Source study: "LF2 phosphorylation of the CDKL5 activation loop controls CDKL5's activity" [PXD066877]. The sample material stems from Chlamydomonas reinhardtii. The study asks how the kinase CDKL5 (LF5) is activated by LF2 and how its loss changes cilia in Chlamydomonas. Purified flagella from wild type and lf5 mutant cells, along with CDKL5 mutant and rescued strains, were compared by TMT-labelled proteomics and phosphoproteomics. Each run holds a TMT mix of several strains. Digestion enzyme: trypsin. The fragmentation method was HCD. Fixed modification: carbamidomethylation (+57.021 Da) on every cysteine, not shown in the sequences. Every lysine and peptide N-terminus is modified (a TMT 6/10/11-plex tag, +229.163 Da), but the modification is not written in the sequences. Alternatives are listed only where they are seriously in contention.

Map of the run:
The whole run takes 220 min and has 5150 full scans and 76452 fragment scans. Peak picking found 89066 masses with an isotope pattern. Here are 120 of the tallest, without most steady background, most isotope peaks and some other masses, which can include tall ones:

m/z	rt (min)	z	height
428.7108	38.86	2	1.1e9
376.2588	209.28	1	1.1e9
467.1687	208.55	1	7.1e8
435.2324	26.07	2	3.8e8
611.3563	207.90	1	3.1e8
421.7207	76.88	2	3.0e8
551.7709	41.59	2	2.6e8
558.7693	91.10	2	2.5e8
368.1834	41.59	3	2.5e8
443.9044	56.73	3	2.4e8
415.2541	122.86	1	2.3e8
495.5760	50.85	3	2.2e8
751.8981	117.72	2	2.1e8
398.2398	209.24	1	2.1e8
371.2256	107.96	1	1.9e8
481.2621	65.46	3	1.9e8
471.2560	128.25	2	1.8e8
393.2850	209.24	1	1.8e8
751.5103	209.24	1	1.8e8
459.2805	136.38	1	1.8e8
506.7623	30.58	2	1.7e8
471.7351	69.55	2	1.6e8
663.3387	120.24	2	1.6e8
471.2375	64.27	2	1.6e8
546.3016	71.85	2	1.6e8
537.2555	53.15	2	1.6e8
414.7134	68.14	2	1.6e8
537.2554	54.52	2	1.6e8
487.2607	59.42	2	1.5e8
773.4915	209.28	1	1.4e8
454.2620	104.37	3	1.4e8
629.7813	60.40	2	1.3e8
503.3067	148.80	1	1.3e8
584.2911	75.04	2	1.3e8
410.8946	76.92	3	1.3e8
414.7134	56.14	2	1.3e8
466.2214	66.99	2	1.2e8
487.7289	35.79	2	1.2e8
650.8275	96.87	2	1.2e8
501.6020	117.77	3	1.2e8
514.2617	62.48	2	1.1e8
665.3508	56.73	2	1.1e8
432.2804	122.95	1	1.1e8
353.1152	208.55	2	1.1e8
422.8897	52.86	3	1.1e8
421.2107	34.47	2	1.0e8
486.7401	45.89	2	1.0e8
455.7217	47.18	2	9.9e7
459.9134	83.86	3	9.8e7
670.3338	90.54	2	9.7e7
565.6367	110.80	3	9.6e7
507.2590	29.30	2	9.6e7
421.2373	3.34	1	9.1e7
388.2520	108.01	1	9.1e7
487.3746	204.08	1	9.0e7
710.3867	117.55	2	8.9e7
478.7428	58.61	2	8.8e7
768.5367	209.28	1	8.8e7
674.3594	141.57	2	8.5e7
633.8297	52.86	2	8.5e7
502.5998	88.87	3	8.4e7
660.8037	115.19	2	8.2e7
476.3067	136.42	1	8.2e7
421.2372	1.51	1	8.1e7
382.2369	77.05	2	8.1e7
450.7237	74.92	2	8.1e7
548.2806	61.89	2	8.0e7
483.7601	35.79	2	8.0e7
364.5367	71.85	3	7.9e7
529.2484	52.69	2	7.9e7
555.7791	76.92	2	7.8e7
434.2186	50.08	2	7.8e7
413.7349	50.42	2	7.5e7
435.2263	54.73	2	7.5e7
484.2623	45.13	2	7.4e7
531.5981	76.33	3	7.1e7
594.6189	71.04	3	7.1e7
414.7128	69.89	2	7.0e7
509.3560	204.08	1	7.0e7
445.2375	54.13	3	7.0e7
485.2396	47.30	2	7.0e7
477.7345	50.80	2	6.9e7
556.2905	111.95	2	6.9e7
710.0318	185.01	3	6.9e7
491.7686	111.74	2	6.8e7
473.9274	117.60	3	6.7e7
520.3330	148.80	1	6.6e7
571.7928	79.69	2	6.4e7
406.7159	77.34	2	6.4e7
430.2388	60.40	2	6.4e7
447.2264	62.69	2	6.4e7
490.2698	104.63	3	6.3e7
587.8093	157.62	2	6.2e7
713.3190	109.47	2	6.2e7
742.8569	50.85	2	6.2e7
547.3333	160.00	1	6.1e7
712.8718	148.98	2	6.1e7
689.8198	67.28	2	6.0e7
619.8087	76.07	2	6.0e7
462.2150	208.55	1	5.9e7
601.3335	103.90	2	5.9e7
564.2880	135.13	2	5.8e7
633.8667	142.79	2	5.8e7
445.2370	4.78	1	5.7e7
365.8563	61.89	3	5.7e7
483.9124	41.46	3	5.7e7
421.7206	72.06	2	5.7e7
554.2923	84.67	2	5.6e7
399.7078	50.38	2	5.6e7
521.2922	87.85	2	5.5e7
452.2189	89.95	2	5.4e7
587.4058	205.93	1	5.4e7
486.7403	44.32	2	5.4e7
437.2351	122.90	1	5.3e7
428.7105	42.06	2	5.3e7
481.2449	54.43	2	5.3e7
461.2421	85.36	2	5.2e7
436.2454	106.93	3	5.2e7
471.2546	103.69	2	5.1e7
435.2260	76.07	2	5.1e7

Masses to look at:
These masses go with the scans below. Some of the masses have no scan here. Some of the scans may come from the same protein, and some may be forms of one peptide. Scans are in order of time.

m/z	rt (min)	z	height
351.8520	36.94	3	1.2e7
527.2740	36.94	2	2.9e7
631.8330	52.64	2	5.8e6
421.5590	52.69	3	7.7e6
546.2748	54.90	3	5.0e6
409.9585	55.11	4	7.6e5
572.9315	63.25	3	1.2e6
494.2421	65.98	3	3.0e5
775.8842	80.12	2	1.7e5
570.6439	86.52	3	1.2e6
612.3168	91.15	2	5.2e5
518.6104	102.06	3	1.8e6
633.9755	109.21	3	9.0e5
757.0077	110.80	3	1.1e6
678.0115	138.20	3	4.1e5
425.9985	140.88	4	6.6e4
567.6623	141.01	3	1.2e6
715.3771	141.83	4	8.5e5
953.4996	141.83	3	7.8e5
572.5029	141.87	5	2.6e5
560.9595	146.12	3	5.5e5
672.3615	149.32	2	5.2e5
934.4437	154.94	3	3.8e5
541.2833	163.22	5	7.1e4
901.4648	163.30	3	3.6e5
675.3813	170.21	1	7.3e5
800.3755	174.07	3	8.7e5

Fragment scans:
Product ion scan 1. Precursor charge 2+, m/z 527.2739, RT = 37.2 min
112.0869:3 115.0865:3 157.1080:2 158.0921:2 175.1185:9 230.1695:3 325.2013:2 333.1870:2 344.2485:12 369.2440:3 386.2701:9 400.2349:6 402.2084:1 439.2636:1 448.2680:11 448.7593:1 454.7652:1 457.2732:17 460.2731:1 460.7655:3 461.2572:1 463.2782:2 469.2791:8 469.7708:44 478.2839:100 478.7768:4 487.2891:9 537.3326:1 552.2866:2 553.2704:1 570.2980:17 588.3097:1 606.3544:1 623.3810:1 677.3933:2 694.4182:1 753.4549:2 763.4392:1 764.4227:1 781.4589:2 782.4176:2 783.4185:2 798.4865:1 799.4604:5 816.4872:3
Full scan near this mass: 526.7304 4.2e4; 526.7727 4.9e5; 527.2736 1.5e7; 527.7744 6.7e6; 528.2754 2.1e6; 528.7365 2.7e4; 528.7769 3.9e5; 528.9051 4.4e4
Peaks accounted for: 175.1185 -> y_1, 333.1870 -> y_3, 386.2701 -> b_1, 157.1080 -> y_1-H2O, 158.0921 -> y_1-NH3, 402.2084 -> y_4-H3PO4, 570.2980 -> y_6-H3PO4, 537.3326 -> b_3-NH3, 623.3810 -> b_4-H3PO4, 694.4182 -> b_5-H3PO4, 781.4589 -> b_6-H3PO4, 478.2839 -> prec-H3PO4^2, 112.0869 -> immonium R-NH3, 230.1695 -> tag ion
Peptide: RPAS(+79.97)ASR (0.98)
From: SAM domain-containing protein (CHLRE_01g004550v5, A0A2K3E531)

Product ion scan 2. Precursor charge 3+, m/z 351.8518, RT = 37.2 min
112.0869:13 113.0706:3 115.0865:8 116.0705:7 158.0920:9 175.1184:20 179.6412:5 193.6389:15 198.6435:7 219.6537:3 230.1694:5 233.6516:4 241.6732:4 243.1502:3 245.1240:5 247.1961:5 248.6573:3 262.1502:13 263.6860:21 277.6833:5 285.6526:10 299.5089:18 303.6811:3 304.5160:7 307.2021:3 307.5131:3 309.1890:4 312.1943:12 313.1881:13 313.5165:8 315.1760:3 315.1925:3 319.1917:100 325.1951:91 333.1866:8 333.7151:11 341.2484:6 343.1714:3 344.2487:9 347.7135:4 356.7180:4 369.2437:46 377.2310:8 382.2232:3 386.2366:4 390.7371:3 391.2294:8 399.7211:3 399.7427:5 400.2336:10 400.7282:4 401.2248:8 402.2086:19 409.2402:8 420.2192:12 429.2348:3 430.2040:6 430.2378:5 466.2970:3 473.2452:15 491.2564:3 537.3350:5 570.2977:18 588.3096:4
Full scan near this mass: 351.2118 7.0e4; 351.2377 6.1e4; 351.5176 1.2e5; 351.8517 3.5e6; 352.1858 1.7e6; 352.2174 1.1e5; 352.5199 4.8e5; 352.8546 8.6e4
Peaks accounted for: 175.1184 -> y_1, 262.1502 -> y_2, 333.1866 -> y_3, 193.6389 -> b_1^2, 277.6833 -> b_3^2, 158.0920 -> y_1-NH3, 245.1240 -> y_2-NH3, 315.1760 -> y_3-H2O, 402.2086 -> y_4-H3PO4, 473.2452 -> y_5-H3PO4, 570.2977 -> y_6-H3PO4, 285.6526 -> y_6-H3PO4^2, 466.2970 -> b_2-NH3, 233.6516 -> b_2-NH3^2, 537.3350 -> b_3-NH3, 312.1943 -> b_4-H3PO4^2, 347.7135 -> b_5-H3PO4^2, 391.2294 -> b_6-H3PO4^2, 319.1917 -> prec-H3PO4^3, 112.0869 -> immonium R-NH3, 230.1694 -> tag ion
Peptide: RPAS(+79.97)ASR (0.99)
From: SAM domain-containing protein (CHLRE_01g004550v5, A0A2K3E531)

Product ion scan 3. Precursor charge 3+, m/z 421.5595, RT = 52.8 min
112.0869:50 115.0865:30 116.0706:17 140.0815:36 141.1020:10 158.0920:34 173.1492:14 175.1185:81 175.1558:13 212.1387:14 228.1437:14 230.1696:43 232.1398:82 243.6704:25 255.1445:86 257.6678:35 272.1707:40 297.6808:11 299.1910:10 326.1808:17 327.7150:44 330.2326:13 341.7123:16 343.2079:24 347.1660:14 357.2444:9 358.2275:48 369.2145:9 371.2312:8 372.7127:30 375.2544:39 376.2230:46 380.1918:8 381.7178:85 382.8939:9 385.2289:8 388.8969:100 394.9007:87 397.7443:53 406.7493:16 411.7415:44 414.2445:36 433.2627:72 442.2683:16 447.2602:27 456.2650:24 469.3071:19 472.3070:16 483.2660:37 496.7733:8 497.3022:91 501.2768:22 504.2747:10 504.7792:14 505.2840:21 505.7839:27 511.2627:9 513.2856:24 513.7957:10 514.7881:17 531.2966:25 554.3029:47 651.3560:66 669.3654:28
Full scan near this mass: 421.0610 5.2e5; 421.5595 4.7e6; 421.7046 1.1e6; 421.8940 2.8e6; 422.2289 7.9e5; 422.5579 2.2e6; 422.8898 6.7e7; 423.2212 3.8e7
Peaks accounted for: 175.1185 -> y_1, 272.1707 -> y_2, 343.2079 -> y_3, 414.2445 -> y_4, 358.2275 -> b_1, 257.6678 -> b_2^2, 341.7123 -> b_4^2, 158.0920 -> y_1-NH3, 255.1445 -> y_2-NH3, 326.1808 -> y_3-NH3, 483.2660 -> y_5-H3PO4, 554.3029 -> y_6-H3PO4, 651.3560 -> y_7-H3PO4, 497.3022 -> b_2-NH3, 297.6808 -> b_3-NH3^2, 376.2230 -> b_5-H3PO4^2, 411.7415 -> b_6-H3PO4^2, 447.2602 -> b_7-H3PO4^2, 330.2326 -> a_1, 388.8969 -> prec-H3PO4^3, 112.0869 -> immonium R-NH3, 230.1696 -> tag ion
Peptide: QRPAS(+79.97)AAPR (0.95)
From: SAM domain-containing protein (CHLRE_01g004550v5, A0A2K3E531)

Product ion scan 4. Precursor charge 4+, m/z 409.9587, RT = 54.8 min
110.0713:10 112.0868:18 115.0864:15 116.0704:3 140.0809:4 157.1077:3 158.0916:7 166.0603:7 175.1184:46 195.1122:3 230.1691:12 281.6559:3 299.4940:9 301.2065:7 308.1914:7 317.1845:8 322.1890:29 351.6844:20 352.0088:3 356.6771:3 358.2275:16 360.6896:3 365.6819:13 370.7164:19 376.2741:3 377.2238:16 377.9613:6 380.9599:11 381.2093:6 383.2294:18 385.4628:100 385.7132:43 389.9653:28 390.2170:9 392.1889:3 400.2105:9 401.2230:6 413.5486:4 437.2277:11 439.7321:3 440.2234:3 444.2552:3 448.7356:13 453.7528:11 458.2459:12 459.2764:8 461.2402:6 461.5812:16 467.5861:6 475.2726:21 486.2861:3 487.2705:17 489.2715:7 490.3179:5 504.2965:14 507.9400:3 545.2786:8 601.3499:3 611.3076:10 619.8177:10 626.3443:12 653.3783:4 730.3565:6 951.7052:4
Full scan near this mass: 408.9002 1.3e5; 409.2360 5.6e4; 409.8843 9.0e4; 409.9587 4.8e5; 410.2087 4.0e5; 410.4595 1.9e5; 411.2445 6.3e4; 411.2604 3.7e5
Peaks accounted for: 175.1184 -> y_1, 475.2726 -> y_4, 281.6559 -> y_5^2, 301.2065 -> b_1, 358.2275 -> b_2, 487.2705 -> b_3, 322.1890 -> b_4^2, 370.7164 -> b_5^2, 157.1077 -> y_1-H2O, 158.0916 -> y_1-NH3, 401.2230 -> y_3-NH3, 458.2459 -> y_4-NH3, 545.2786 -> y_5-NH3, 351.6844 -> y_7-H3PO4^2, 400.2105 -> y_8-H3PO4^2, 448.7356 -> y_9-H3PO4^2, 619.8177 -> y_12-H3PO4^2, 626.3443 -> b_4-NH3, 453.7528 -> b_7-H3PO4^2, 489.2715 -> b_8-H3PO4^2, 459.2764 -> a_3, 385.4628 -> prec-H3PO4^4, 195.1122 -> internal PP, 440.2234 -> internal GERP, 112.0868 -> immonium R-NH3, 230.1691 -> tag ion, 385.7132 -> prec-H3PO4^4 isotope
Peptide: AGERPPS(+79.97)ASGSRR (0.99)
From: SAM domain-containing protein (CHLRE_01g004550v5, A0A2K3E531)

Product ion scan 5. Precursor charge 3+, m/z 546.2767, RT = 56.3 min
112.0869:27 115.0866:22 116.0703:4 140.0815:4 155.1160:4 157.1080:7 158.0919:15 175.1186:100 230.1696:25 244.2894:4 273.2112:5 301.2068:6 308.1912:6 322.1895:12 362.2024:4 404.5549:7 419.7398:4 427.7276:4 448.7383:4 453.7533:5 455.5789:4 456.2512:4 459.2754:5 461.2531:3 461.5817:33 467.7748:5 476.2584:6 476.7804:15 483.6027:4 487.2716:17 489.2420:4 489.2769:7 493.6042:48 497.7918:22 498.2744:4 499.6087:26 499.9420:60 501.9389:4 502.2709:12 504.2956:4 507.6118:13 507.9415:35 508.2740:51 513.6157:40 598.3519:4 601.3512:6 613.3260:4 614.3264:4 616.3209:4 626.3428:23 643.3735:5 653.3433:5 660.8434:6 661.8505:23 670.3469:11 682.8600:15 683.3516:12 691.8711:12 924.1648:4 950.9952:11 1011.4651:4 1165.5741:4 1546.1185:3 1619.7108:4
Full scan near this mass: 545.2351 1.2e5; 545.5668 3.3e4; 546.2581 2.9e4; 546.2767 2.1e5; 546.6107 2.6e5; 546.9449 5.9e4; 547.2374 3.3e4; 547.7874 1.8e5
Same neutral mass as scan 4, in a different charge state. Shared peaks include that scan's b_1, b_3, b_4^2 and y_1.
Peaks accounted for: 175.1186 -> y_1, 301.2068 -> b_1, 487.2716 -> b_3, 643.3735 -> b_4, 322.1895 -> b_4^2, 157.1080 -> y_1-H2O, 158.0919 -> y_1-NH3, 616.3209 -> y_6-NH3, 448.7383 -> y_9-H3PO4^2, 626.3428 -> b_4-NH3, 362.2024 -> b_5-NH3^2, 453.7533 -> b_7-H3PO4^2, 682.8600 -> b_12-H3PO4^2, 273.2112 -> a_1, 459.2754 -> a_3, 513.6157 -> prec-H3PO4^3, 112.0869 -> immonium R-NH3, 230.1696 -> tag ion
Peptide: AGERPPS(+79.97)ASGSRR (0.75) / AGERPPSASGS(+79.97)RR (0.15) / AGERPPSAS(+79.97)GSRR (0.10)
Too few site-determining ions to place the modification firmly.
From: SAM domain-containing protein (CHLRE_01g004550v5, A0A2K3E531)

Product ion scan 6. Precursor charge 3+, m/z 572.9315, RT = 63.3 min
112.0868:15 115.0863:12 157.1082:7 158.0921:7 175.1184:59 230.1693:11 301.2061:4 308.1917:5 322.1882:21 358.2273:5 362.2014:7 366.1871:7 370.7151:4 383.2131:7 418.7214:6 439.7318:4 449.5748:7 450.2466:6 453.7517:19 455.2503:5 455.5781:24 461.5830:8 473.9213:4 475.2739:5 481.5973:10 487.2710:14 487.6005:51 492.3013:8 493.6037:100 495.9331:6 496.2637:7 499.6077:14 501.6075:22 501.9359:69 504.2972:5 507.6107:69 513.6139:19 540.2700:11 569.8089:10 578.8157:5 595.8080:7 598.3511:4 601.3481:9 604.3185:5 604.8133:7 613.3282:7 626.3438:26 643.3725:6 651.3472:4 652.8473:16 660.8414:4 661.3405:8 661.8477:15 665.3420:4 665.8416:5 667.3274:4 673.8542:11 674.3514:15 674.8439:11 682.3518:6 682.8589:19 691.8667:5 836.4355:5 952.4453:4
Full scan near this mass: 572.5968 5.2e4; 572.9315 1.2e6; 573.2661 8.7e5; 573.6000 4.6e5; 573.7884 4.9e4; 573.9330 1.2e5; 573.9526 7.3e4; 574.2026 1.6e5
Compared with scan 4, this peptide measures about 79.97 Da heavier. Shared peaks include that scan's b_1, b_2, b_3, b_4^2, b_5^2, y_1 and y_4.
Peaks accounted for: 175.1184 -> y_1, 475.2739 -> y_4, 301.2061 -> b_1, 358.2273 -> b_2, 487.2710 -> b_3, 643.3725 -> b_4, 322.1882 -> b_4^2, 370.7151 -> b_5^2, 157.1082 -> y_1-H2O, 158.0921 -> y_1-NH3, 626.3438 -> b_4-NH3, 362.2014 -> b_5-NH3^2, 453.7517 -> b_7-H3PO4^2, 540.2700 -> prec-H3PO4^3, 112.0868 -> immonium R-NH3, 230.1693 -> tag ion
Peptide: AGERPPS(+79.97)AS(+79.97)GSRR (0.80) / AGERPPS(+79.97)ASGS(+79.97)RR (0.15)
Too few site-determining ions to place the modification firmly.
From: SAM domain-containing protein (CHLRE_01g004550v5, A0A2K3E531)

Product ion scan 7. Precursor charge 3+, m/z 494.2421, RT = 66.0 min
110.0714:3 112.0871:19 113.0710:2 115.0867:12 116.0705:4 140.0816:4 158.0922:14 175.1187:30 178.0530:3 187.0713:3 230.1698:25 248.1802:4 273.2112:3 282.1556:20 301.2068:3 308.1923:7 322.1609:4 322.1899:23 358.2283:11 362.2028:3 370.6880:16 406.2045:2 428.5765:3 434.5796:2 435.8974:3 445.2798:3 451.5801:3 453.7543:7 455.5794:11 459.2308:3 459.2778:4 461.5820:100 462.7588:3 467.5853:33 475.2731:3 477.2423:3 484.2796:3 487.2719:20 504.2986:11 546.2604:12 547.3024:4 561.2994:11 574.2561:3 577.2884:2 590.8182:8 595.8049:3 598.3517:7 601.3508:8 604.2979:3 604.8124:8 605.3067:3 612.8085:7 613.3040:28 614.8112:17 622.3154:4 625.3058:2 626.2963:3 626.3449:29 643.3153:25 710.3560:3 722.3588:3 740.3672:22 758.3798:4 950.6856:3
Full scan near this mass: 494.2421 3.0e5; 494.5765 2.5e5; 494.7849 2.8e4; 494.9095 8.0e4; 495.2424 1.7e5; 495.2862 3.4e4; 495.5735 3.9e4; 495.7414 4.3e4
Against scan 4, the neutral mass is about 156.10 Da lighter. Shared peaks include that scan's b_1, b_2, b_3, b_4^2 and y_1.
Peaks accounted for: 175.1187 -> y_1, 406.2045 -> y_4, 477.2423 -> y_5, 301.2068 -> b_1, 358.2283 -> b_2, 487.2719 -> b_3, 322.1899 -> b_4^2, 158.0922 -> y_1-NH3, 459.2308 -> y_5-H2O, 546.2604 -> y_6-H3PO4, 643.3153 -> y_7-H3PO4, 322.1609 -> y_7-H3PO4^2, 740.3672 -> y_8-H3PO4, 370.6880 -> y_8-H3PO4^2, 626.3449 -> b_4-NH3, 362.2028 -> b_5-NH3^2, 453.7543 -> b_7-H3PO4^2, 561.2994 -> b_10-H3PO4^2, 604.8124 -> b_11-H3PO4^2, 273.2112 -> a_1, 459.2778 -> a_3, 461.5820 -> prec-H3PO4^3, 187.0713 -> internal GE, 112.0871 -> immonium R-NH3, 230.1698 -> tag ion
Peptide: AGERPPS(+79.97)ASGSR (0.98)
From: SAM domain-containing protein (CHLRE_01g004550v5, A0A2K3E531)

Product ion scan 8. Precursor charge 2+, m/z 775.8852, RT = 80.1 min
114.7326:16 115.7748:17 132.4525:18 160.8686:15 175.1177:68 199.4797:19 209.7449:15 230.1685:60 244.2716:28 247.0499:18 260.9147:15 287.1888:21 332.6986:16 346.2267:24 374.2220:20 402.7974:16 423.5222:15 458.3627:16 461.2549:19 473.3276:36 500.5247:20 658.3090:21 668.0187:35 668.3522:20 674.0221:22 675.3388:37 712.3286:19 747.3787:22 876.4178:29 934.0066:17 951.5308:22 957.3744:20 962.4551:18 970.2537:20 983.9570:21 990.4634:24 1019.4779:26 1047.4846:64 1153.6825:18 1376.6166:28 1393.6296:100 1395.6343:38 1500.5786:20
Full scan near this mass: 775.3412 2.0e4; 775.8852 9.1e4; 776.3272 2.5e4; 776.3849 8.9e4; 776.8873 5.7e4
Peaks accounted for: 175.1177 -> y_1, 675.3388 -> y_7, 962.4551 -> y_10, 1019.4779 -> y_11, 287.1888 -> b_1, 374.2220 -> b_2, 461.2549 -> b_3, 747.3787 -> b_7, 876.4178 -> b_8, 990.4634 -> b_10, 1047.4846 -> b_11, 658.3090 -> y_7-NH3, 346.2267 -> a_2, 230.1685 -> tag ion
Peptide: GSSAGSAEGGGLSER (0.99)
From: SAM domain-containing protein (CHLRE_01g004550v5, A0A2K3E531)

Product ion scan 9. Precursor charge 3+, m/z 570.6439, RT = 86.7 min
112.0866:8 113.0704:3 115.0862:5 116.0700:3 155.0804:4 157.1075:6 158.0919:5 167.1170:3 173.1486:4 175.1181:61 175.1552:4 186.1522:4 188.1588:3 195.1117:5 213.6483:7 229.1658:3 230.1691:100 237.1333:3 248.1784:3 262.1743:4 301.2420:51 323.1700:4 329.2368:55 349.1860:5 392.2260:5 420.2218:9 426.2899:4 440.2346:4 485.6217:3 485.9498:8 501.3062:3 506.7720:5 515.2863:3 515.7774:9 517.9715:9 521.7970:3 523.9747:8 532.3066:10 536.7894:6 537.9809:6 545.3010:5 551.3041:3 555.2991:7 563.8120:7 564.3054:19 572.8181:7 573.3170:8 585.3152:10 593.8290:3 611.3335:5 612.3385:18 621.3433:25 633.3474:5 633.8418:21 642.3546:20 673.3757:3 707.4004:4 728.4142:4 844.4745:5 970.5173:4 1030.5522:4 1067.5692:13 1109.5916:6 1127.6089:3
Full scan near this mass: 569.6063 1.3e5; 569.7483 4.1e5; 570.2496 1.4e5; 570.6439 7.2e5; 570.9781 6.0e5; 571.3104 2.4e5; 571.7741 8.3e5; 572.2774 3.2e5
Peaks accounted for: 175.1181 -> y_1, 329.2368 -> b_1, 426.2899 -> b_2, 501.3062 -> b_8^2, 157.1075 -> y_1-H2O, 158.0919 -> y_1-NH3, 611.3335 -> y_6-H3PO4, 545.3010 -> y_11-H3PO4^2, 593.8290 -> y_12-H3PO4^2, 642.3546 -> y_13-H3PO4^2, 301.2420 -> a_1, 537.9809 -> prec-H3PO4^3, 323.1700 -> internal PPGA, 349.1860 -> internal PPPG, 420.2218 -> internal PPPGA, 112.0866 -> immonium R-NH3, 230.1691 -> tag ion
Peptide: VPPPGAPRPGS(+79.97)GRR (0.90)
From: SAM domain-containing protein (CHLRE_01g004550v5, A0A2K3E531)

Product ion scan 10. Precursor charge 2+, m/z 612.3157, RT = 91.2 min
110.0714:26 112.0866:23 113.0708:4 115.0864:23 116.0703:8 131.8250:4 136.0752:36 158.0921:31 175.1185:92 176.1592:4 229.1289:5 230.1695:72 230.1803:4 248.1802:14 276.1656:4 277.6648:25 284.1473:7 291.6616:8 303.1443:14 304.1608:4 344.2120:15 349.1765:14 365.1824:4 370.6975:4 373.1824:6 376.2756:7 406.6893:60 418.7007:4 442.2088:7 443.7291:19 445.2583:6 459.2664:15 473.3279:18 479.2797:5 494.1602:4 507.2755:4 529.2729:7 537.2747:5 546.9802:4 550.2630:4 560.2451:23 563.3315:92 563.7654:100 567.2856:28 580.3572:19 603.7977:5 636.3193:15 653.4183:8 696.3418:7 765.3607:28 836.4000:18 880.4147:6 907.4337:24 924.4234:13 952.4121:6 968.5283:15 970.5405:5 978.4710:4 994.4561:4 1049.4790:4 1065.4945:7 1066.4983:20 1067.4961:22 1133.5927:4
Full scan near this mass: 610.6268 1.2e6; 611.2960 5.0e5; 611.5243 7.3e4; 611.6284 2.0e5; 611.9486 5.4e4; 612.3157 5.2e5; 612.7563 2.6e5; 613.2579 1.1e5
Peaks accounted for: 175.1185 -> y_1, 459.2664 -> y_5, 880.4147 -> y_8, 344.2120 -> b_1, 507.2755 -> b_2, 636.3193 -> b_3, 765.3607 -> b_4, 836.4000 -> b_5, 907.4337 -> b_6, 978.4710 -> b_7, 158.0921 -> y_1-NH3, 229.1289 -> y_2-NH3, 479.2797 -> a_2, 603.7977 -> prec-NH3^2, 112.0866 -> immonium R-NH3, 136.0752 -> immonium Y, 230.1695 -> tag ion
Peptide: NYEEAAAAR (0.99)
From: SAM domain-containing protein (CHLRE_01g004550v5, A0A2K3E531)

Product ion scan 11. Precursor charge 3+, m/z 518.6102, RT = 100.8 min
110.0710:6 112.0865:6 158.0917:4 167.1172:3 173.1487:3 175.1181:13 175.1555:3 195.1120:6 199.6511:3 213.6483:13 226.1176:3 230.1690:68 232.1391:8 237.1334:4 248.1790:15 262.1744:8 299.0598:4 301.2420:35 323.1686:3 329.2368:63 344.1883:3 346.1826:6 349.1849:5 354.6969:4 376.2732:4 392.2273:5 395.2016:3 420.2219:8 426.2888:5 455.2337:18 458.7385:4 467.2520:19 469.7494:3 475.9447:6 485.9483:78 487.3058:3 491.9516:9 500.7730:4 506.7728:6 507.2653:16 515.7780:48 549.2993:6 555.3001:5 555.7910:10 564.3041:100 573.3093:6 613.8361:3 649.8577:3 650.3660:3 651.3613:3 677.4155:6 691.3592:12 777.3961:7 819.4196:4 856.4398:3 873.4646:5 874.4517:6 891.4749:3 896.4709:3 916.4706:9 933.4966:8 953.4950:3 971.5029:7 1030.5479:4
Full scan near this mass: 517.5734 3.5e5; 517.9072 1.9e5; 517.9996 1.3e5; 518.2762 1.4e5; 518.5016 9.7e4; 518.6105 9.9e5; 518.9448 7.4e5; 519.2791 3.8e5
Compared with scan 9, the neutral mass is about 156.10 Da lighter. Shared peaks include that scan's b_1, b_2 and y_1.
Peaks accounted for: 175.1181 -> y_1, 232.1391 -> y_2, 329.2368 -> b_1, 426.2888 -> b_2, 677.4155 -> b_5, 158.0917 -> y_1-NH3, 455.2337 -> y_5-H3PO4, 354.6969 -> y_7-H3PO4^2, 933.4966 -> y_10-H3PO4, 467.2520 -> y_10-H3PO4^2, 1030.5479 -> y_11-H3PO4, 515.7780 -> y_11-H3PO4^2, 564.3041 -> y_12-H3PO4^2, 301.2420 -> a_1, 485.9483 -> prec-H3PO4^3, 167.1172 -> internal PP-CO, 195.1120 -> internal PP, 226.1176 -> internal PGA, 323.1686 -> internal PPGA, 349.1849 -> internal PPPG, 420.2219 -> internal PPPGA, 112.0865 -> immonium R-NH3, 230.1690 -> tag ion
Peptide: VPPPGAPRPGS(+79.97)GR (0.99)
From: SAM domain-containing protein (CHLRE_01g004550v5, A0A2K3E531)

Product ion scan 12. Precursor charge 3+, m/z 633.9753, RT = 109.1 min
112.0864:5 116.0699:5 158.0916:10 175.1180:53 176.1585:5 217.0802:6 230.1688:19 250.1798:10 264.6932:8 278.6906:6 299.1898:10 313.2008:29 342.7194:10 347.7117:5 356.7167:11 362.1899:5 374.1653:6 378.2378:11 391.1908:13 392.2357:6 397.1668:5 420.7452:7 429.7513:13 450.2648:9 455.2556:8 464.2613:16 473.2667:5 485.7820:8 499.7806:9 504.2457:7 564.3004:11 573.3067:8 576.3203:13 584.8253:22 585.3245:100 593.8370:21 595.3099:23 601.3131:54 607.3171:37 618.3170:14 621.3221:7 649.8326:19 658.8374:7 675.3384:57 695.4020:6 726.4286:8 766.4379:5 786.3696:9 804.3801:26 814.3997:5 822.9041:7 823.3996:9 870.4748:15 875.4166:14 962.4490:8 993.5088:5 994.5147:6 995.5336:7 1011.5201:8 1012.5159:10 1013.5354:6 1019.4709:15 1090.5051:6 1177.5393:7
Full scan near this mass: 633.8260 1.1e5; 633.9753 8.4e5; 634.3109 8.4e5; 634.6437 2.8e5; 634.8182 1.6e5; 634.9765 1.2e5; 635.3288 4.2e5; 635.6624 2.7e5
Against scan 8, this peptide measures about 349.15 Da heavier. The peaks in common include that scan's y_1, y_7, y_10 and y_11.
Peaks accounted for: 175.1180 -> y_1, 391.1908 -> y_3, 618.3170 -> y_6, 675.3384 -> y_7, 804.3801 -> y_8, 875.4166 -> y_9, 962.4490 -> y_10, 1019.4709 -> y_11, 1090.5051 -> y_12, 1177.5393 -> y_13, 250.1798 -> b_2^2, 278.6906 -> b_3^2, 362.1899 -> b_4^2, 158.0916 -> y_1-NH3, 374.1653 -> y_3-NH3, 786.3696 -> y_8-H2O, 313.2008 -> b_4-H3PO4^2, 356.7167 -> b_5-H3PO4^2, 392.2357 -> b_6-H3PO4^2, 420.7452 -> b_7-H3PO4^2, 464.2613 -> b_8-H3PO4^2, 504.2457 -> b_8-H2O^2, 499.7806 -> b_9-H3PO4^2, 564.3004 -> b_10-H3PO4^2, 621.3221 -> b_12-H3PO4^2, 649.8326 -> b_13-H3PO4^2, 601.3131 -> prec-H3PO4^3, 217.0802 -> internal SE, 112.0864 -> immonium R-NH3, 230.1688 -> tag ion
Peptide: LRGS(+79.97)SAGSAEGGGLSER (0.99)
From: SAM domain-containing protein (CHLRE_01g004550v5, A0A2K3E531)

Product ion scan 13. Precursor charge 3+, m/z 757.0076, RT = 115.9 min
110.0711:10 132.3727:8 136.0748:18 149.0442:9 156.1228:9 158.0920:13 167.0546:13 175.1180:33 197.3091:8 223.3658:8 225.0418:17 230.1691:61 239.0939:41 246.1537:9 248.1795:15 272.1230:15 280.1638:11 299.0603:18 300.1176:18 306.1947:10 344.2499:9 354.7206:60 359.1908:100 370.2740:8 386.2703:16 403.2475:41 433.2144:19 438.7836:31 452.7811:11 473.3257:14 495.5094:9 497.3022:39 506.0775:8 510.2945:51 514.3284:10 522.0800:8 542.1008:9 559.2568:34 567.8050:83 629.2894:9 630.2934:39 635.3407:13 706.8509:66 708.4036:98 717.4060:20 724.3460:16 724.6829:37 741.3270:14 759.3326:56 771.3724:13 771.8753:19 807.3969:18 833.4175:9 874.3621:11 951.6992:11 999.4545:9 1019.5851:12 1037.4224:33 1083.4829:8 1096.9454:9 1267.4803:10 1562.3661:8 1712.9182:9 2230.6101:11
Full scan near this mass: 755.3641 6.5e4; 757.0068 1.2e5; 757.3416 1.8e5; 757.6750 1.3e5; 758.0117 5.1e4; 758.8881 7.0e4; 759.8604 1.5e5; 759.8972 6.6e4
Peaks accounted for: 175.1180 -> y_1, 433.2144 -> y_5, 386.2703 -> b_1, 514.3284 -> b_2, 306.1947 -> b_3^2, 354.7206 -> b_4^2, 403.2475 -> b_5^2, 452.7811 -> b_6^2, 1019.5851 -> b_7, 510.2945 -> b_7^2, 567.8050 -> b_8^2, 706.8509 -> b_10^2, 771.3724 -> b_11^2, 158.0920 -> y_1-NH3, 559.2568 -> y_7-H3PO4, 630.2934 -> y_8-H3PO4, 759.3326 -> y_9-H3PO4, 874.3621 -> y_10-H3PO4, 1037.4224 -> y_11-H3PO4, 1267.4803 -> y_13-H3PO4, 497.3022 -> b_2-NH3, 724.3460 -> prec-H3PO4^3, 136.0748 -> immonium Y, 230.1691 -> tag ion, 724.6829 -> prec-H3PO4^3 isotope, 771.8753 -> b_11^2 isotope
Peptide: RQPPPVDDYDEAGS(+79.97)SGGGR (0.95)
From: SAM domain-containing protein (CHLRE_01g004550v5, A0A2K3E531)

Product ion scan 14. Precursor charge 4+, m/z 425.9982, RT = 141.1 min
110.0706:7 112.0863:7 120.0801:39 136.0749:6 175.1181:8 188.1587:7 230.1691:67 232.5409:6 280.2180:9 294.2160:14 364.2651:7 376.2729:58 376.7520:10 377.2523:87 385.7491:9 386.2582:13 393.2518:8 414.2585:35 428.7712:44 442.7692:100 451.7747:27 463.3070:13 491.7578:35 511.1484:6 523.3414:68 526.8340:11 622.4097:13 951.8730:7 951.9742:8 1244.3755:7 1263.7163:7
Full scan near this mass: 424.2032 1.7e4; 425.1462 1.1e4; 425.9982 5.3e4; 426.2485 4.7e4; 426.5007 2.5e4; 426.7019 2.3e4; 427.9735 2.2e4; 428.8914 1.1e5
Peaks accounted for: 376.2729 -> y_1, 523.3414 -> y_2, 622.4097 -> y_3, 294.2160 -> b_1^2, 491.7578 -> b_6^2, 385.7491 -> b_4-H3PO4^2, 414.2585 -> b_5-H3PO4^2, 442.7692 -> b_6-H3PO4^2, 120.0801 -> immonium F, 230.1691 -> tag ion
Peptide: KGGS(+79.97)GGPVFK (0.99)
From: SAM domain-containing protein (CHLRE_01g004550v5, A0A2K3E531)

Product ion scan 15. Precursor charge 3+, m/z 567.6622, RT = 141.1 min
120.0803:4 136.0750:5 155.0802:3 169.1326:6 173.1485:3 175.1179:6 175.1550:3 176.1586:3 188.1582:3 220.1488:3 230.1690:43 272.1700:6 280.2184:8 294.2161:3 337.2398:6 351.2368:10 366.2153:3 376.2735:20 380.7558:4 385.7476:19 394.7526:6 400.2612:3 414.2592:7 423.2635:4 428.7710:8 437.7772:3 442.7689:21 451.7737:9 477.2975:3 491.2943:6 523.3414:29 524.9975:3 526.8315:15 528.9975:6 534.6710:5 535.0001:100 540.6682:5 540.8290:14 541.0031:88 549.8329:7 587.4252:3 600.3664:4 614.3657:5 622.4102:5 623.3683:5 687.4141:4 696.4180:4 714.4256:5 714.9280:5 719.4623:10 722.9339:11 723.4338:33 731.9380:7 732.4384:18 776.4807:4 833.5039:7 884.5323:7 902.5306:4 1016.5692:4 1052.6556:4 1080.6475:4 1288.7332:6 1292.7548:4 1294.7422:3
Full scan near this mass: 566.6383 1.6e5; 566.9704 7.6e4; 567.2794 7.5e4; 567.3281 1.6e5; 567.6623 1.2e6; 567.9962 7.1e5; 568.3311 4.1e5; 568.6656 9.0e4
The same neutral mass as scan 14, in a different charge state and at about the same time. The peaks in common include that scan's b_1^2, y_1, y_2 and y_3.
Peaks accounted for: 376.2735 -> y_1, 523.3414 -> y_2, 622.4102 -> y_3, 719.4623 -> y_4, 776.4807 -> y_5, 833.5039 -> y_6, 587.4252 -> b_1, 294.2161 -> b_1^2, 351.2368 -> b_3^2, 902.5306 -> y_7-H3PO4, 1016.5692 -> y_9-H3PO4, 385.7476 -> b_4-H3PO4^2, 414.2592 -> b_5-H3PO4^2, 884.5323 -> b_6-H3PO4, 442.7689 -> b_6-H3PO4^2, 491.2943 -> b_7-H3PO4^2, 1080.6475 -> b_8-H3PO4, 540.8290 -> b_8-H3PO4^2, 614.3657 -> b_9-H3PO4^2, 535.0001 -> prec-H3PO4^3, 155.0802 -> internal GP, 120.0803 -> immonium F, 230.1690 -> tag ion
Peptide: KGGS(+79.97)GGPVFK (0.99)
From: SAM domain-containing protein (CHLRE_01g004550v5, A0A2K3E531)

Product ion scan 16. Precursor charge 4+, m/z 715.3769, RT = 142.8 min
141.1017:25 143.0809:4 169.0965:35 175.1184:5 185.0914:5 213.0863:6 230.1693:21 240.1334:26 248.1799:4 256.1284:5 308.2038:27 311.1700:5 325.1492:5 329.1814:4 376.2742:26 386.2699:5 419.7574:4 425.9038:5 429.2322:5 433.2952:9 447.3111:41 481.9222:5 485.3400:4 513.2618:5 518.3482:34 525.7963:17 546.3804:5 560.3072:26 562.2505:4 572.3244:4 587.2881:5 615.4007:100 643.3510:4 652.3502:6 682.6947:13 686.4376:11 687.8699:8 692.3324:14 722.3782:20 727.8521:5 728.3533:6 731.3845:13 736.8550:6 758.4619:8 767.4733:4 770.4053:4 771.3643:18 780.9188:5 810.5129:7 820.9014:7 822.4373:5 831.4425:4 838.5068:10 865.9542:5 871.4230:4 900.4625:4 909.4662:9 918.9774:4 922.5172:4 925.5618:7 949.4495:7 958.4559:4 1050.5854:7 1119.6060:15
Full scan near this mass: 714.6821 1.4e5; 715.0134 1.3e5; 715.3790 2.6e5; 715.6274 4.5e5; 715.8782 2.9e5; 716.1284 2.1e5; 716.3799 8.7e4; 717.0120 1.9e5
Peaks accounted for: 376.2742 -> y_1, 447.3111 -> y_2, 518.3482 -> y_3, 615.4007 -> y_4, 308.2038 -> y_4^2, 686.4376 -> y_5, 925.5618 -> y_8, 386.2699 -> b_1, 485.3400 -> b_2, 767.4733 -> b_5, 838.5068 -> b_6, 419.7574 -> b_6^2, 1050.5854 -> b_8, 525.7963 -> b_8^2, 736.8550 -> b_12^2, 1119.6060 -> b_9-H3PO4, 560.3072 -> b_9-H3PO4^2, 652.3502 -> b_11-H3PO4^2, 692.3324 -> b_11-H2O^2, 687.8699 -> b_12-H3PO4^2, 727.8521 -> b_12-H2O^2, 731.3845 -> b_13-H3PO4^2, 771.3643 -> b_13-H2O^2, 780.9188 -> b_14-H3PO4^2, 820.9014 -> b_14-H2O^2, 831.4425 -> b_15-H3PO4^2, 871.4230 -> b_15-H2O^2, 958.4559 -> b_17-H2O^2, 810.5129 -> a_6, 141.1017 -> internal PA-CO, 143.0809 -> internal AA, 169.0965 -> internal PA, 185.0914 -> internal PS, 213.0863 -> internal PD, 240.1334 -> internal PAA, 256.1284 -> internal PSA, 311.1700 -> internal PAAA, 230.1693 -> tag ion, 728.3533 -> b_12-H2O^2 isotope
Peptide: RVPANAPDS(+79.97)PSASVTSSPAAAPAAK (0.99)
From: SAM domain-containing protein (CHLRE_01g004550v5, A0A2K3E531)

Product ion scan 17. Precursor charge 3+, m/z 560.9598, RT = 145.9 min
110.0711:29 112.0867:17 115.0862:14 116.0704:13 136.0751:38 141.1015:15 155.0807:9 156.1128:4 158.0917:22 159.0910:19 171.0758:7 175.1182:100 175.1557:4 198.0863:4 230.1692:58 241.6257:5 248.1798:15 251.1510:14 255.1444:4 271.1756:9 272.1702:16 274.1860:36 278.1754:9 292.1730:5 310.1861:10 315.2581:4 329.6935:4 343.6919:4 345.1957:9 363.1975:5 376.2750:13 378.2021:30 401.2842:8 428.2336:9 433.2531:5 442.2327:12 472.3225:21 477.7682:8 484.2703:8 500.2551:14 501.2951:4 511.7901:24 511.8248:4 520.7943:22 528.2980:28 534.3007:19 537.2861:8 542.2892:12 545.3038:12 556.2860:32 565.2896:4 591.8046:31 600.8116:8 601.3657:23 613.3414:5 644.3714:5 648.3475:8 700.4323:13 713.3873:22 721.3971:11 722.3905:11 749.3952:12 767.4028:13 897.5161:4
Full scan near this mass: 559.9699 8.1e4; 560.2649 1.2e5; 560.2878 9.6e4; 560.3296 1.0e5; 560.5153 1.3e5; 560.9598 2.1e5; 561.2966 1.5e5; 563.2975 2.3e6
Peaks accounted for: 175.1182 -> y_1, 401.2842 -> y_3, 472.3225 -> y_4, 601.3657 -> y_5, 700.4323 -> y_6, 345.1957 -> b_1, 501.2951 -> b_2, 251.1510 -> b_2^2, 343.6919 -> b_4^2, 158.0917 -> y_1-NH3, 271.1756 -> y_2-NH3, 897.5161 -> y_8-H3PO4, 477.7682 -> y_9-H3PO4^2, 484.2703 -> b_2-NH3, 378.2021 -> b_5-H3PO4^2, 442.2327 -> b_6-H3PO4^2, 556.2860 -> b_8-H3PO4^2, 591.8046 -> b_9-H3PO4^2, 648.3475 -> b_10-H3PO4^2, 528.2980 -> prec-H3PO4^3, 112.0867 -> immonium R-NH3, 230.1692 -> tag ion
Peptide: DRQGS(+79.97)QVEALIR (0.99)
From: SAM domain-containing protein (CHLRE_01g004550v5, A0A2K3E531)

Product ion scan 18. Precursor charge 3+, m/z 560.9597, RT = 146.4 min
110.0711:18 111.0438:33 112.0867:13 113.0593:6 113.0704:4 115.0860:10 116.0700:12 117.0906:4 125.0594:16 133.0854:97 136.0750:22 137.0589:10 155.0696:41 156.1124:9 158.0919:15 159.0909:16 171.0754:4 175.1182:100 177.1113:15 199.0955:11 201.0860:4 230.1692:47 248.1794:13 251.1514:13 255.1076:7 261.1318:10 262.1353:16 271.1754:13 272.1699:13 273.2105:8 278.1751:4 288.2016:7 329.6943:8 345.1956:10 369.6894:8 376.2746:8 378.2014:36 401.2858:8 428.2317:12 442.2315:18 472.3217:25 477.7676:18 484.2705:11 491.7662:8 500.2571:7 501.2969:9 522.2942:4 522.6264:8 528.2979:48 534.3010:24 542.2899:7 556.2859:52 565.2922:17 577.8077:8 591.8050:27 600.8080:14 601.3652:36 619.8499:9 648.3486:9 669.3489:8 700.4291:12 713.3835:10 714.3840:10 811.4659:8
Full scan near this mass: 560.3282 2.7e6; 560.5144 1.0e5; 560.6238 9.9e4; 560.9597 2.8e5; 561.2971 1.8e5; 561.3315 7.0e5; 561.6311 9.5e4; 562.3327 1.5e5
Same precursor as scan 17. Shared peaks include that scan's b_1, b_2, b_2^2, y_1, y_3, y_4, y_5 and y_6.
Peaks accounted for: 175.1182 -> y_1, 288.2016 -> y_2, 401.2858 -> y_3, 472.3217 -> y_4, 601.3652 -> y_5, 700.4291 -> y_6, 345.1956 -> b_1, 501.2969 -> b_2, 251.1514 -> b_2^2, 158.0919 -> y_1-NH3, 271.1754 -> y_2-NH3, 811.4659 -> y_7-NH3, 477.7676 -> y_9-H3PO4^2, 619.8499 -> y_11-H3PO4^2, 484.2705 -> b_2-NH3, 669.3489 -> b_4-NH3, 378.2014 -> b_5-H3PO4^2, 442.2315 -> b_6-H3PO4^2, 491.7662 -> b_7-H3PO4^2, 556.2859 -> b_8-H3PO4^2, 591.8050 -> b_9-H3PO4^2, 648.3486 -> b_10-H3PO4^2, 528.2979 -> prec-H3PO4^3, 201.0860 -> internal EA, 112.0867 -> immonium R-NH3, 230.1692 -> tag ion
Peptide: DRQGS(+79.97)QVEALIR (0.99)
From: SAM domain-containing protein (CHLRE_01g004550v5, A0A2K3E531)

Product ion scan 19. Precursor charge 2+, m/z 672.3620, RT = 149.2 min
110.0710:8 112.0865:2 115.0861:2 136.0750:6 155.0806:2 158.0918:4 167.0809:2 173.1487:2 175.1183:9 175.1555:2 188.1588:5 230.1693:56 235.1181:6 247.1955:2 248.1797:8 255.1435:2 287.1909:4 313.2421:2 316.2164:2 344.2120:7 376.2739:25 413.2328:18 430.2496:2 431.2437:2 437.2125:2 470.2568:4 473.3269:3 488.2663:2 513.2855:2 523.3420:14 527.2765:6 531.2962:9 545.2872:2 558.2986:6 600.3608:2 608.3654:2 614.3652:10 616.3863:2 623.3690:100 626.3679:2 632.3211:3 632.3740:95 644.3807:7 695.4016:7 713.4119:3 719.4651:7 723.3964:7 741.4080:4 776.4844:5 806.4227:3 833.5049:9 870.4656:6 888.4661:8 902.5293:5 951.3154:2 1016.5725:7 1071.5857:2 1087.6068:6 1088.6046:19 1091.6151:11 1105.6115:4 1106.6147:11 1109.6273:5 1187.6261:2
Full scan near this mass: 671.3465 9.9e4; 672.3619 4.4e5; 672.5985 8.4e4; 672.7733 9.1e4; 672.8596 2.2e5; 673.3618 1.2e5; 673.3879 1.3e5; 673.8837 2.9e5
Against scan 15, the neutral mass is about 357.26 Da lighter. Recurring here: that scan's y_1, y_2, y_4, y_5 and y_6.
Peaks accounted for: 376.2739 -> y_1, 523.3420 -> y_2, 719.4651 -> y_4, 776.4844 -> y_5, 833.5049 -> y_6, 287.1909 -> b_1, 344.2120 -> b_2, 902.5293 -> y_7-H3PO4, 413.2328 -> b_3-H3PO4, 470.2568 -> b_4-H3PO4, 527.2765 -> b_5-H3PO4, 723.3964 -> b_7-H3PO4, 870.4656 -> b_8-H3PO4, 316.2164 -> a_2, 623.3690 -> prec-H3PO4^2, 230.1693 -> tag ion
Peptide: GGS(+79.97)GGPVFK (0.99)
From: SAM domain-containing protein (CHLRE_01g004550v5, A0A2K3E531)

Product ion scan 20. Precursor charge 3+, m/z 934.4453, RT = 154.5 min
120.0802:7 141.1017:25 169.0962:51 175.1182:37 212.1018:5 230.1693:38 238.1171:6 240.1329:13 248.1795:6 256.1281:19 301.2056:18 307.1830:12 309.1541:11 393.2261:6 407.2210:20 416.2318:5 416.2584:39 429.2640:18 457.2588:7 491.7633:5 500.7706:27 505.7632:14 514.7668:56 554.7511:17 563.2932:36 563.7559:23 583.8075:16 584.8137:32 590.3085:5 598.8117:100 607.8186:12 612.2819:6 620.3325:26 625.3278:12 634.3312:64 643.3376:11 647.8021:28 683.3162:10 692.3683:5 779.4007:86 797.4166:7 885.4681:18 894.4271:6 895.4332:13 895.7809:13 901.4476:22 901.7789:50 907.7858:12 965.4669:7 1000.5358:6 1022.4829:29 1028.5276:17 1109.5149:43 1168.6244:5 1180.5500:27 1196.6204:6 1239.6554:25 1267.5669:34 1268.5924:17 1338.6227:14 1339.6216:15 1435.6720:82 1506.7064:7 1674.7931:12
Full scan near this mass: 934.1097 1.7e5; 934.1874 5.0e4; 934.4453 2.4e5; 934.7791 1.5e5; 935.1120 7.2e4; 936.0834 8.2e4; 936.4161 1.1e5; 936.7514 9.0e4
Peaks accounted for: 175.1182 -> y_1, 416.2584 -> y_4, 692.3683 -> y_6, 779.4007 -> y_7, 894.4271 -> y_8, 965.4669 -> y_9, 1022.4829 -> y_10, 1109.5149 -> y_11, 1180.5500 -> y_12, 1338.6227 -> y_14, 1435.6720 -> y_15, 1506.7064 -> y_16, 1674.7931 -> y_18, 301.2056 -> b_1, 563.7559 -> b_8^2, 612.2819 -> b_9^2, 647.8021 -> b_10^2, 683.3162 -> b_11^2, 457.2588 -> b_3-H3PO4, 307.1830 -> b_4-H3PO4^2, 407.2210 -> b_6-H3PO4^2, 1028.5276 -> b_8-H3PO4, 514.7668 -> b_8-H3PO4^2, 554.7511 -> b_8-H2O^2, 563.2932 -> b_9-H3PO4^2, 1196.6204 -> b_10-H3PO4, 598.8117 -> b_10-H3PO4^2, 634.3312 -> b_11-H3PO4^2, 797.4166 -> b_15-H3PO4^2, 901.4476 -> prec-H3PO4^3, 141.1017 -> internal PA-CO, 169.0962 -> internal PA, 238.1171 -> internal PAS-H2O, 240.1329 -> internal PAA, 256.1281 -> internal PAS, 120.0802 -> immonium F, 230.1693 -> tag ion, 895.4332 -> y_8 isotope, 901.7789 -> prec-H3PO4^3 isotope, 1339.6216 -> y_14 isotope
Peptide: ASS(+79.97)RAESQPAAPASASGADSFEGAIR isolated at M+1 (0.65) / AS(+79.97)SRAESQPAAPASASGADSFEGAIR isolated at M+1 (0.35)
Too few site-determining ions to place the modification firmly.
From: SAM domain-containing protein (CHLRE_01g004550v5, A0A2K3E531)

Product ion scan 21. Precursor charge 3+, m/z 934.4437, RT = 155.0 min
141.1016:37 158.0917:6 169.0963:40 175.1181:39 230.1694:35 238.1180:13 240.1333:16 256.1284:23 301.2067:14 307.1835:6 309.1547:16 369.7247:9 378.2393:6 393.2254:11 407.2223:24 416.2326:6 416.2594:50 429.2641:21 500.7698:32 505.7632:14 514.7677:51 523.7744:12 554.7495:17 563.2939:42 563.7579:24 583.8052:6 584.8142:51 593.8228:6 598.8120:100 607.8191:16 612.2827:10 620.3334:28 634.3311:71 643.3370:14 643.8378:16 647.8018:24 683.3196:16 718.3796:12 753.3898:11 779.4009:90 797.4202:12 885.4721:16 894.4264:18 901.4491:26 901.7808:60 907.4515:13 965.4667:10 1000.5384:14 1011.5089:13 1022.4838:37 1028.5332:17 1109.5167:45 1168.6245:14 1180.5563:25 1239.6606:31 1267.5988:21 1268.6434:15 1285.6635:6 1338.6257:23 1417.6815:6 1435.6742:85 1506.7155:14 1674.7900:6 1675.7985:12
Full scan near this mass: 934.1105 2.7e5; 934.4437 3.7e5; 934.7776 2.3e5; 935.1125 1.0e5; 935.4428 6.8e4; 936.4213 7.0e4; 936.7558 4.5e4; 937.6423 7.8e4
Peaks accounted for: 175.1181 -> y_1, 416.2594 -> y_4, 779.4009 -> y_7, 894.4264 -> y_8, 965.4667 -> y_9, 1022.4838 -> y_10, 1109.5167 -> y_11, 1180.5563 -> y_12, 1267.5988 -> y_13, 1338.6257 -> y_14, 1435.6742 -> y_15, 1506.7155 -> y_16, 1674.7900 -> y_18, 301.2067 -> b_1, 563.7579 -> b_8^2, 612.2827 -> b_9^2, 647.8018 -> b_10^2, 683.3196 -> b_11^2, 158.0917 -> y_1-NH3, 307.1835 -> b_4-H3PO4^2, 407.2223 -> b_6-H3PO4^2, 1028.5332 -> b_8-H3PO4, 514.7677 -> b_8-H3PO4^2, 554.7495 -> b_8-H2O^2, 563.2939 -> b_9-H3PO4^2, 598.8120 -> b_10-H3PO4^2, 634.3311 -> b_11-H3PO4^2, 718.3796 -> b_13-H3PO4^2, 901.4491 -> prec-H3PO4^3, 141.1016 -> internal PA-CO, 169.0963 -> internal PA, 238.1180 -> internal PAS-H2O, 240.1333 -> internal PAA, 256.1284 -> internal PAS, 230.1694 -> tag ion, 901.7808 -> prec-H3PO4^3 isotope, 1675.7985 -> y_18 isotope
Peptide: AS(+79.97)SRAESQPAAPASASGADSFEGAIR isolated at M+1 (0.50) / ASS(+79.97)RAESQPAAPASASGADSFEGAIR isolated at M+1 (0.45)
Too few site-determining ions to place the modification firmly.
From: SAM domain-containing protein (CHLRE_01g004550v5, A0A2K3E531)

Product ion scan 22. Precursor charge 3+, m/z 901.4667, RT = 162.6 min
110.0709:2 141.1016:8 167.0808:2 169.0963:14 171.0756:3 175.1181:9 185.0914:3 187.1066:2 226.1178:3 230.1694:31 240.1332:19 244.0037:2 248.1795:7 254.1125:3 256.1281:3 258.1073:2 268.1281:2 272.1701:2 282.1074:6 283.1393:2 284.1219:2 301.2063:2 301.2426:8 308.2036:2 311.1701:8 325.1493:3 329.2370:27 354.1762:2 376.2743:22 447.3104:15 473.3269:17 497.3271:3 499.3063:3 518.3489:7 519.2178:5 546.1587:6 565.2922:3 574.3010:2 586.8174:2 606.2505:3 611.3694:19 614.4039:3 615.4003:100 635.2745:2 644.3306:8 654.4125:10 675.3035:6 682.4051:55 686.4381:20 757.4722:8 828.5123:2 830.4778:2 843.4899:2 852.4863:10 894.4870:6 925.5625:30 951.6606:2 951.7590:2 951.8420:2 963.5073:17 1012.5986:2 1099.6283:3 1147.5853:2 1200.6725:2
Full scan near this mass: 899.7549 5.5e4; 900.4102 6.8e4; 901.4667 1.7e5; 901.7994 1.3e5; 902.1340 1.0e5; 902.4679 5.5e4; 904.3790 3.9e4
Against scan 16, the neutral mass is about 156.10 Da lighter. Shared peaks include scan 16's y_1, y_2, y_3, y_4, y_4^2, y_5 and y_8. Shifted by that mass: that scan's b_2 to 329.2370 (b_1 here), b_5 to 611.3694 (b_4 here), b_6 to 682.4051 (b_5 here), b_8 to 894.4870 (b_7 here).
Peaks accounted for: 376.2743 -> y_1, 447.3104 -> y_2, 518.3489 -> y_3, 615.4003 -> y_4, 308.2036 -> y_4^2, 686.4381 -> y_5, 757.4722 -> y_6, 828.5123 -> y_7, 925.5625 -> y_8, 1012.5986 -> y_9, 1099.6283 -> y_10, 1200.6725 -> y_11, 329.2370 -> b_1, 497.3271 -> b_3, 611.3694 -> b_4, 682.4051 -> b_5, 894.4870 -> b_7, 963.5073 -> b_8-H3PO4, 1147.5853 -> b_10-H3PO4, 301.2426 -> a_1, 654.4125 -> a_5, 141.1016 -> internal PA-CO, 167.0808 -> internal PS-H2O, 169.0963 -> internal PA, 185.0914 -> internal PS, 187.1066 -> internal SV, 240.1332 -> internal PAA, 256.1281 -> internal PSA, 283.1393 -> internal PAN, 284.1219 -> internal APD, 311.1701 -> internal PAAA, 354.1762 -> internal PANA, 230.1694 -> tag ion
Peptide: VPANAPDS(+79.97)PSASVTSSPAAAPAAK (0.95)
From: SAM domain-containing protein (CHLRE_01g004550v5, A0A2K3E531)

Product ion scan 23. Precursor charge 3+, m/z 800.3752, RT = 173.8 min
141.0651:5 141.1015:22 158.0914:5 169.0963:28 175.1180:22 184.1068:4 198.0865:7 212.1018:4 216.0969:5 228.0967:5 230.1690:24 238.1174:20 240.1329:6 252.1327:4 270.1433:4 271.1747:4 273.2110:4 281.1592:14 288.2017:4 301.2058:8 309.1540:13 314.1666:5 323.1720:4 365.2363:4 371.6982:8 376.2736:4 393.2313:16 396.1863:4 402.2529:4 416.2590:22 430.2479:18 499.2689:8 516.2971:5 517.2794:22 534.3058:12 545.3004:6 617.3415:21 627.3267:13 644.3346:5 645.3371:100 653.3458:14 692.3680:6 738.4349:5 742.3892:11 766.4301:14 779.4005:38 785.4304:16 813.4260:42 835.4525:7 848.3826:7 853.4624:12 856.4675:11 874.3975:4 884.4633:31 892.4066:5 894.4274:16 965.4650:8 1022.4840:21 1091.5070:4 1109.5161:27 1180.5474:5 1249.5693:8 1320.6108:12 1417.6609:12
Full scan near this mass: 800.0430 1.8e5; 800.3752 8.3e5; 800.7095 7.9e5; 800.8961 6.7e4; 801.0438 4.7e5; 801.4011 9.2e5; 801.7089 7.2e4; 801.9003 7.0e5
Peaks accounted for: 175.1180 -> y_1, 288.2017 -> y_2, 416.2590 -> y_4, 545.3004 -> y_5, 692.3680 -> y_6, 779.4005 -> y_7, 894.4274 -> y_8, 965.4650 -> y_9, 1022.4840 -> y_10, 1109.5161 -> y_11, 1180.5474 -> y_12, 301.2058 -> b_1, 430.2479 -> b_2, 517.2794 -> b_3, 645.3371 -> b_4, 742.3892 -> b_5, 813.4260 -> b_6, 884.4633 -> b_7, 158.0914 -> y_1-NH3, 271.1747 -> y_2-NH3, 1091.5070 -> y_11-H2O, 1249.5693 -> y_13-H3PO4, 1320.6108 -> y_14-H3PO4, 1417.6609 -> y_15-H3PO4, 499.2689 -> b_3-H2O, 627.3267 -> b_4-H2O, 273.2110 -> a_1, 402.2529 -> a_2, 617.3415 -> a_4, 785.4304 -> a_6, 856.4675 -> a_7, 141.1015 -> internal PA-CO, 169.0963 -> internal PA, 198.0865 -> internal SQ-H2O, 216.0969 -> internal SQ, 240.1329 -> internal PAA, 230.1690 -> tag ion
Peptide: AESQPAAPAS(+79.97)ASGADSFEGAIR (0.98)
From: SAM domain-containing protein (CHLRE_01g004550v5, A0A2K3E531)

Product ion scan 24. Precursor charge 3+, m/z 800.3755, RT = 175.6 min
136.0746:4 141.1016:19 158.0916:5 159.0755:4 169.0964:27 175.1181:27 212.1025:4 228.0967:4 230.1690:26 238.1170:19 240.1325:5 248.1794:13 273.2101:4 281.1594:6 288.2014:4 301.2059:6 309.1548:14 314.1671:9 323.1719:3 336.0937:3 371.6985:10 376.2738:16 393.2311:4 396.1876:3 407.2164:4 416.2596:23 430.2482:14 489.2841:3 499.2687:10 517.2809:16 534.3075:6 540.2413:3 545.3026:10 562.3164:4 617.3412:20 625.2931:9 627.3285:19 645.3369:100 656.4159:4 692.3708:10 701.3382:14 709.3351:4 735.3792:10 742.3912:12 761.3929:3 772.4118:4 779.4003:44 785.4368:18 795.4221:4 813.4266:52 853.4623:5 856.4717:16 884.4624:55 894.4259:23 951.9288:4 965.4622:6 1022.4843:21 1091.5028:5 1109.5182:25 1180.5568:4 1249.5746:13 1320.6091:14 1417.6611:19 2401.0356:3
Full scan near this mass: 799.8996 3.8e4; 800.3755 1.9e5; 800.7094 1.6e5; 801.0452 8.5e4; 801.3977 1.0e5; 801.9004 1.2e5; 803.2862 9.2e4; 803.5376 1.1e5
Same precursor as scan 23, but 2 min later. Recurring here: that scan's y_5, y_6, y_7, y_8, y_9, y_10, y_11 and y_12.
Peaks accounted for: 175.1181 -> y_1, 288.2014 -> y_2, 416.2596 -> y_4, 545.3026 -> y_5, 692.3708 -> y_6, 779.4003 -> y_7, 894.4259 -> y_8, 965.4622 -> y_9, 1022.4843 -> y_10, 1109.5182 -> y_11, 1180.5568 -> y_12, 301.2059 -> b_1, 430.2482 -> b_2, 517.2809 -> b_3, 645.3369 -> b_4, 742.3912 -> b_5, 813.4266 -> b_6, 884.4624 -> b_7, 158.0916 -> y_1-NH3, 761.3929 -> y_7-H2O, 1091.5028 -> y_11-H2O, 1249.5746 -> y_13-H3PO4, 625.2931 -> y_13-H3PO4^2, 1320.6091 -> y_14-H3PO4, 1417.6611 -> y_15-H3PO4, 709.3351 -> y_15-H3PO4^2, 499.2687 -> b_3-H2O, 627.3285 -> b_4-H2O, 795.4221 -> b_6-H2O, 273.2101 -> a_1, 489.2841 -> a_3, 617.3412 -> a_4, 785.4368 -> a_6, 856.4717 -> a_7, 141.1016 -> internal PA-CO, 159.0755 -> internal AS, 169.0964 -> internal PA, 240.1325 -> internal PAA, 336.0937 -> internal PAS(+79.97), 230.1690 -> tag ion
Peptide: AESQPAAPAS(+79.97)ASGADSFEGAIR (0.98)
From: SAM domain-containing protein (CHLRE_01g004550v5, A0A2K3E531)

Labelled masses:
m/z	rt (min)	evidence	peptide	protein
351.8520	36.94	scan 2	RPAS(+79.97)ASR	SAM domain-containing protein (A0A2K3E531)
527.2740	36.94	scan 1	RPAS(+79.97)ASR	SAM domain-containing protein (A0A2K3E531)
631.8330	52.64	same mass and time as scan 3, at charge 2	QRPAS(+79.97)AAPR	SAM domain-containing protein (A0A2K3E531)
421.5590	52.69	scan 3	QRPAS(+79.97)AAPR	SAM domain-containing protein (A0A2K3E531)
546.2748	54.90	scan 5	AGERPPS(+79.97)ASGSRR (site uncertain)	SAM domain-containing protein (A0A2K3E531)
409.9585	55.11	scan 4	AGERPPS(+79.97)ASGSRR	SAM domain-containing protein (A0A2K3E531)
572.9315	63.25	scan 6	AGERPPS(+79.97)AS(+79.97)GSRR (site uncertain)	SAM domain-containing protein (A0A2K3E531)
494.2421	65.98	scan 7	AGERPPS(+79.97)ASGSR	SAM domain-containing protein (A0A2K3E531)
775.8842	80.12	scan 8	GSSAGSAEGGGLSER	SAM domain-containing protein (A0A2K3E531)
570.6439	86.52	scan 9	VPPPGAPRPGS(+79.97)GRR	SAM domain-containing protein (A0A2K3E531)
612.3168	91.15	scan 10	NYEEAAAAR	SAM domain-containing protein (A0A2K3E531)
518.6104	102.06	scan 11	VPPPGAPRPGS(+79.97)GR	SAM domain-containing protein (A0A2K3E531)
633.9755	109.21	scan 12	LRGS(+79.97)SAGSAEGGGLSER	SAM domain-containing protein (A0A2K3E531)
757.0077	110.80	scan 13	RQPPPVDDYDEAGS(+79.97)SGGGR	SAM domain-containing protein (A0A2K3E531)
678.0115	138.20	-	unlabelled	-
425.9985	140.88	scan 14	KGGS(+79.97)GGPVFK	SAM domain-containing protein (A0A2K3E531)
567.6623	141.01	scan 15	KGGS(+79.97)GGPVFK	SAM domain-containing protein (A0A2K3E531)
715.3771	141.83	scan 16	RVPANAPDS(+79.97)PSASVTSSPAAAPAAK	SAM domain-containing protein (A0A2K3E531)
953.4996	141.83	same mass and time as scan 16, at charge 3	RVPANAPDS(+79.97)PSASVTSSPAAAPAAK	SAM domain-containing protein (A0A2K3E531)
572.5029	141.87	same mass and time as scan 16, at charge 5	RVPANAPDS(+79.97)PSASVTSSPAAAPAAK	SAM domain-containing protein (A0A2K3E531)
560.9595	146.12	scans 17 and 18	DRQGS(+79.97)QVEALIR	SAM domain-containing protein (A0A2K3E531)
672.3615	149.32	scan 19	GGS(+79.97)GGPVFK	SAM domain-containing protein (A0A2K3E531)
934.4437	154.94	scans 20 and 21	ASS(+79.97)RAESQPAAPASASGADSFEGAIR isolated at M+1 (site uncertain)	SAM domain-containing protein (A0A2K3E531)
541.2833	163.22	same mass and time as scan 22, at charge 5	VPANAPDS(+79.97)PSASVTSSPAAAPAAK	SAM domain-containing protein (A0A2K3E531)
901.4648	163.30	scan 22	VPANAPDS(+79.97)PSASVTSSPAAAPAAK	SAM domain-containing protein (A0A2K3E531)
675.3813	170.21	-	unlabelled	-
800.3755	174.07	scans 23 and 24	AESQPAAPAS(+79.97)ASGADSFEGAIR	SAM domain-containing protein (A0A2K3E531)

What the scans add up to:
- Scans 1, 2, 3, 4, 5, 6, 7, 8, 9, 10, 11, 12, 13, 14, 15, 16, 17, 18, 19, 20, 21, 22, 23 and 24: 17 peptides of SAM domain-containing protein (CHLRE_01g004550v5, A0A2K3E531). These scans cover residues 436-448, 512-546, 554-611, 617-637, 707-715, 764-770 and 1195-1211 of its 1306 residues.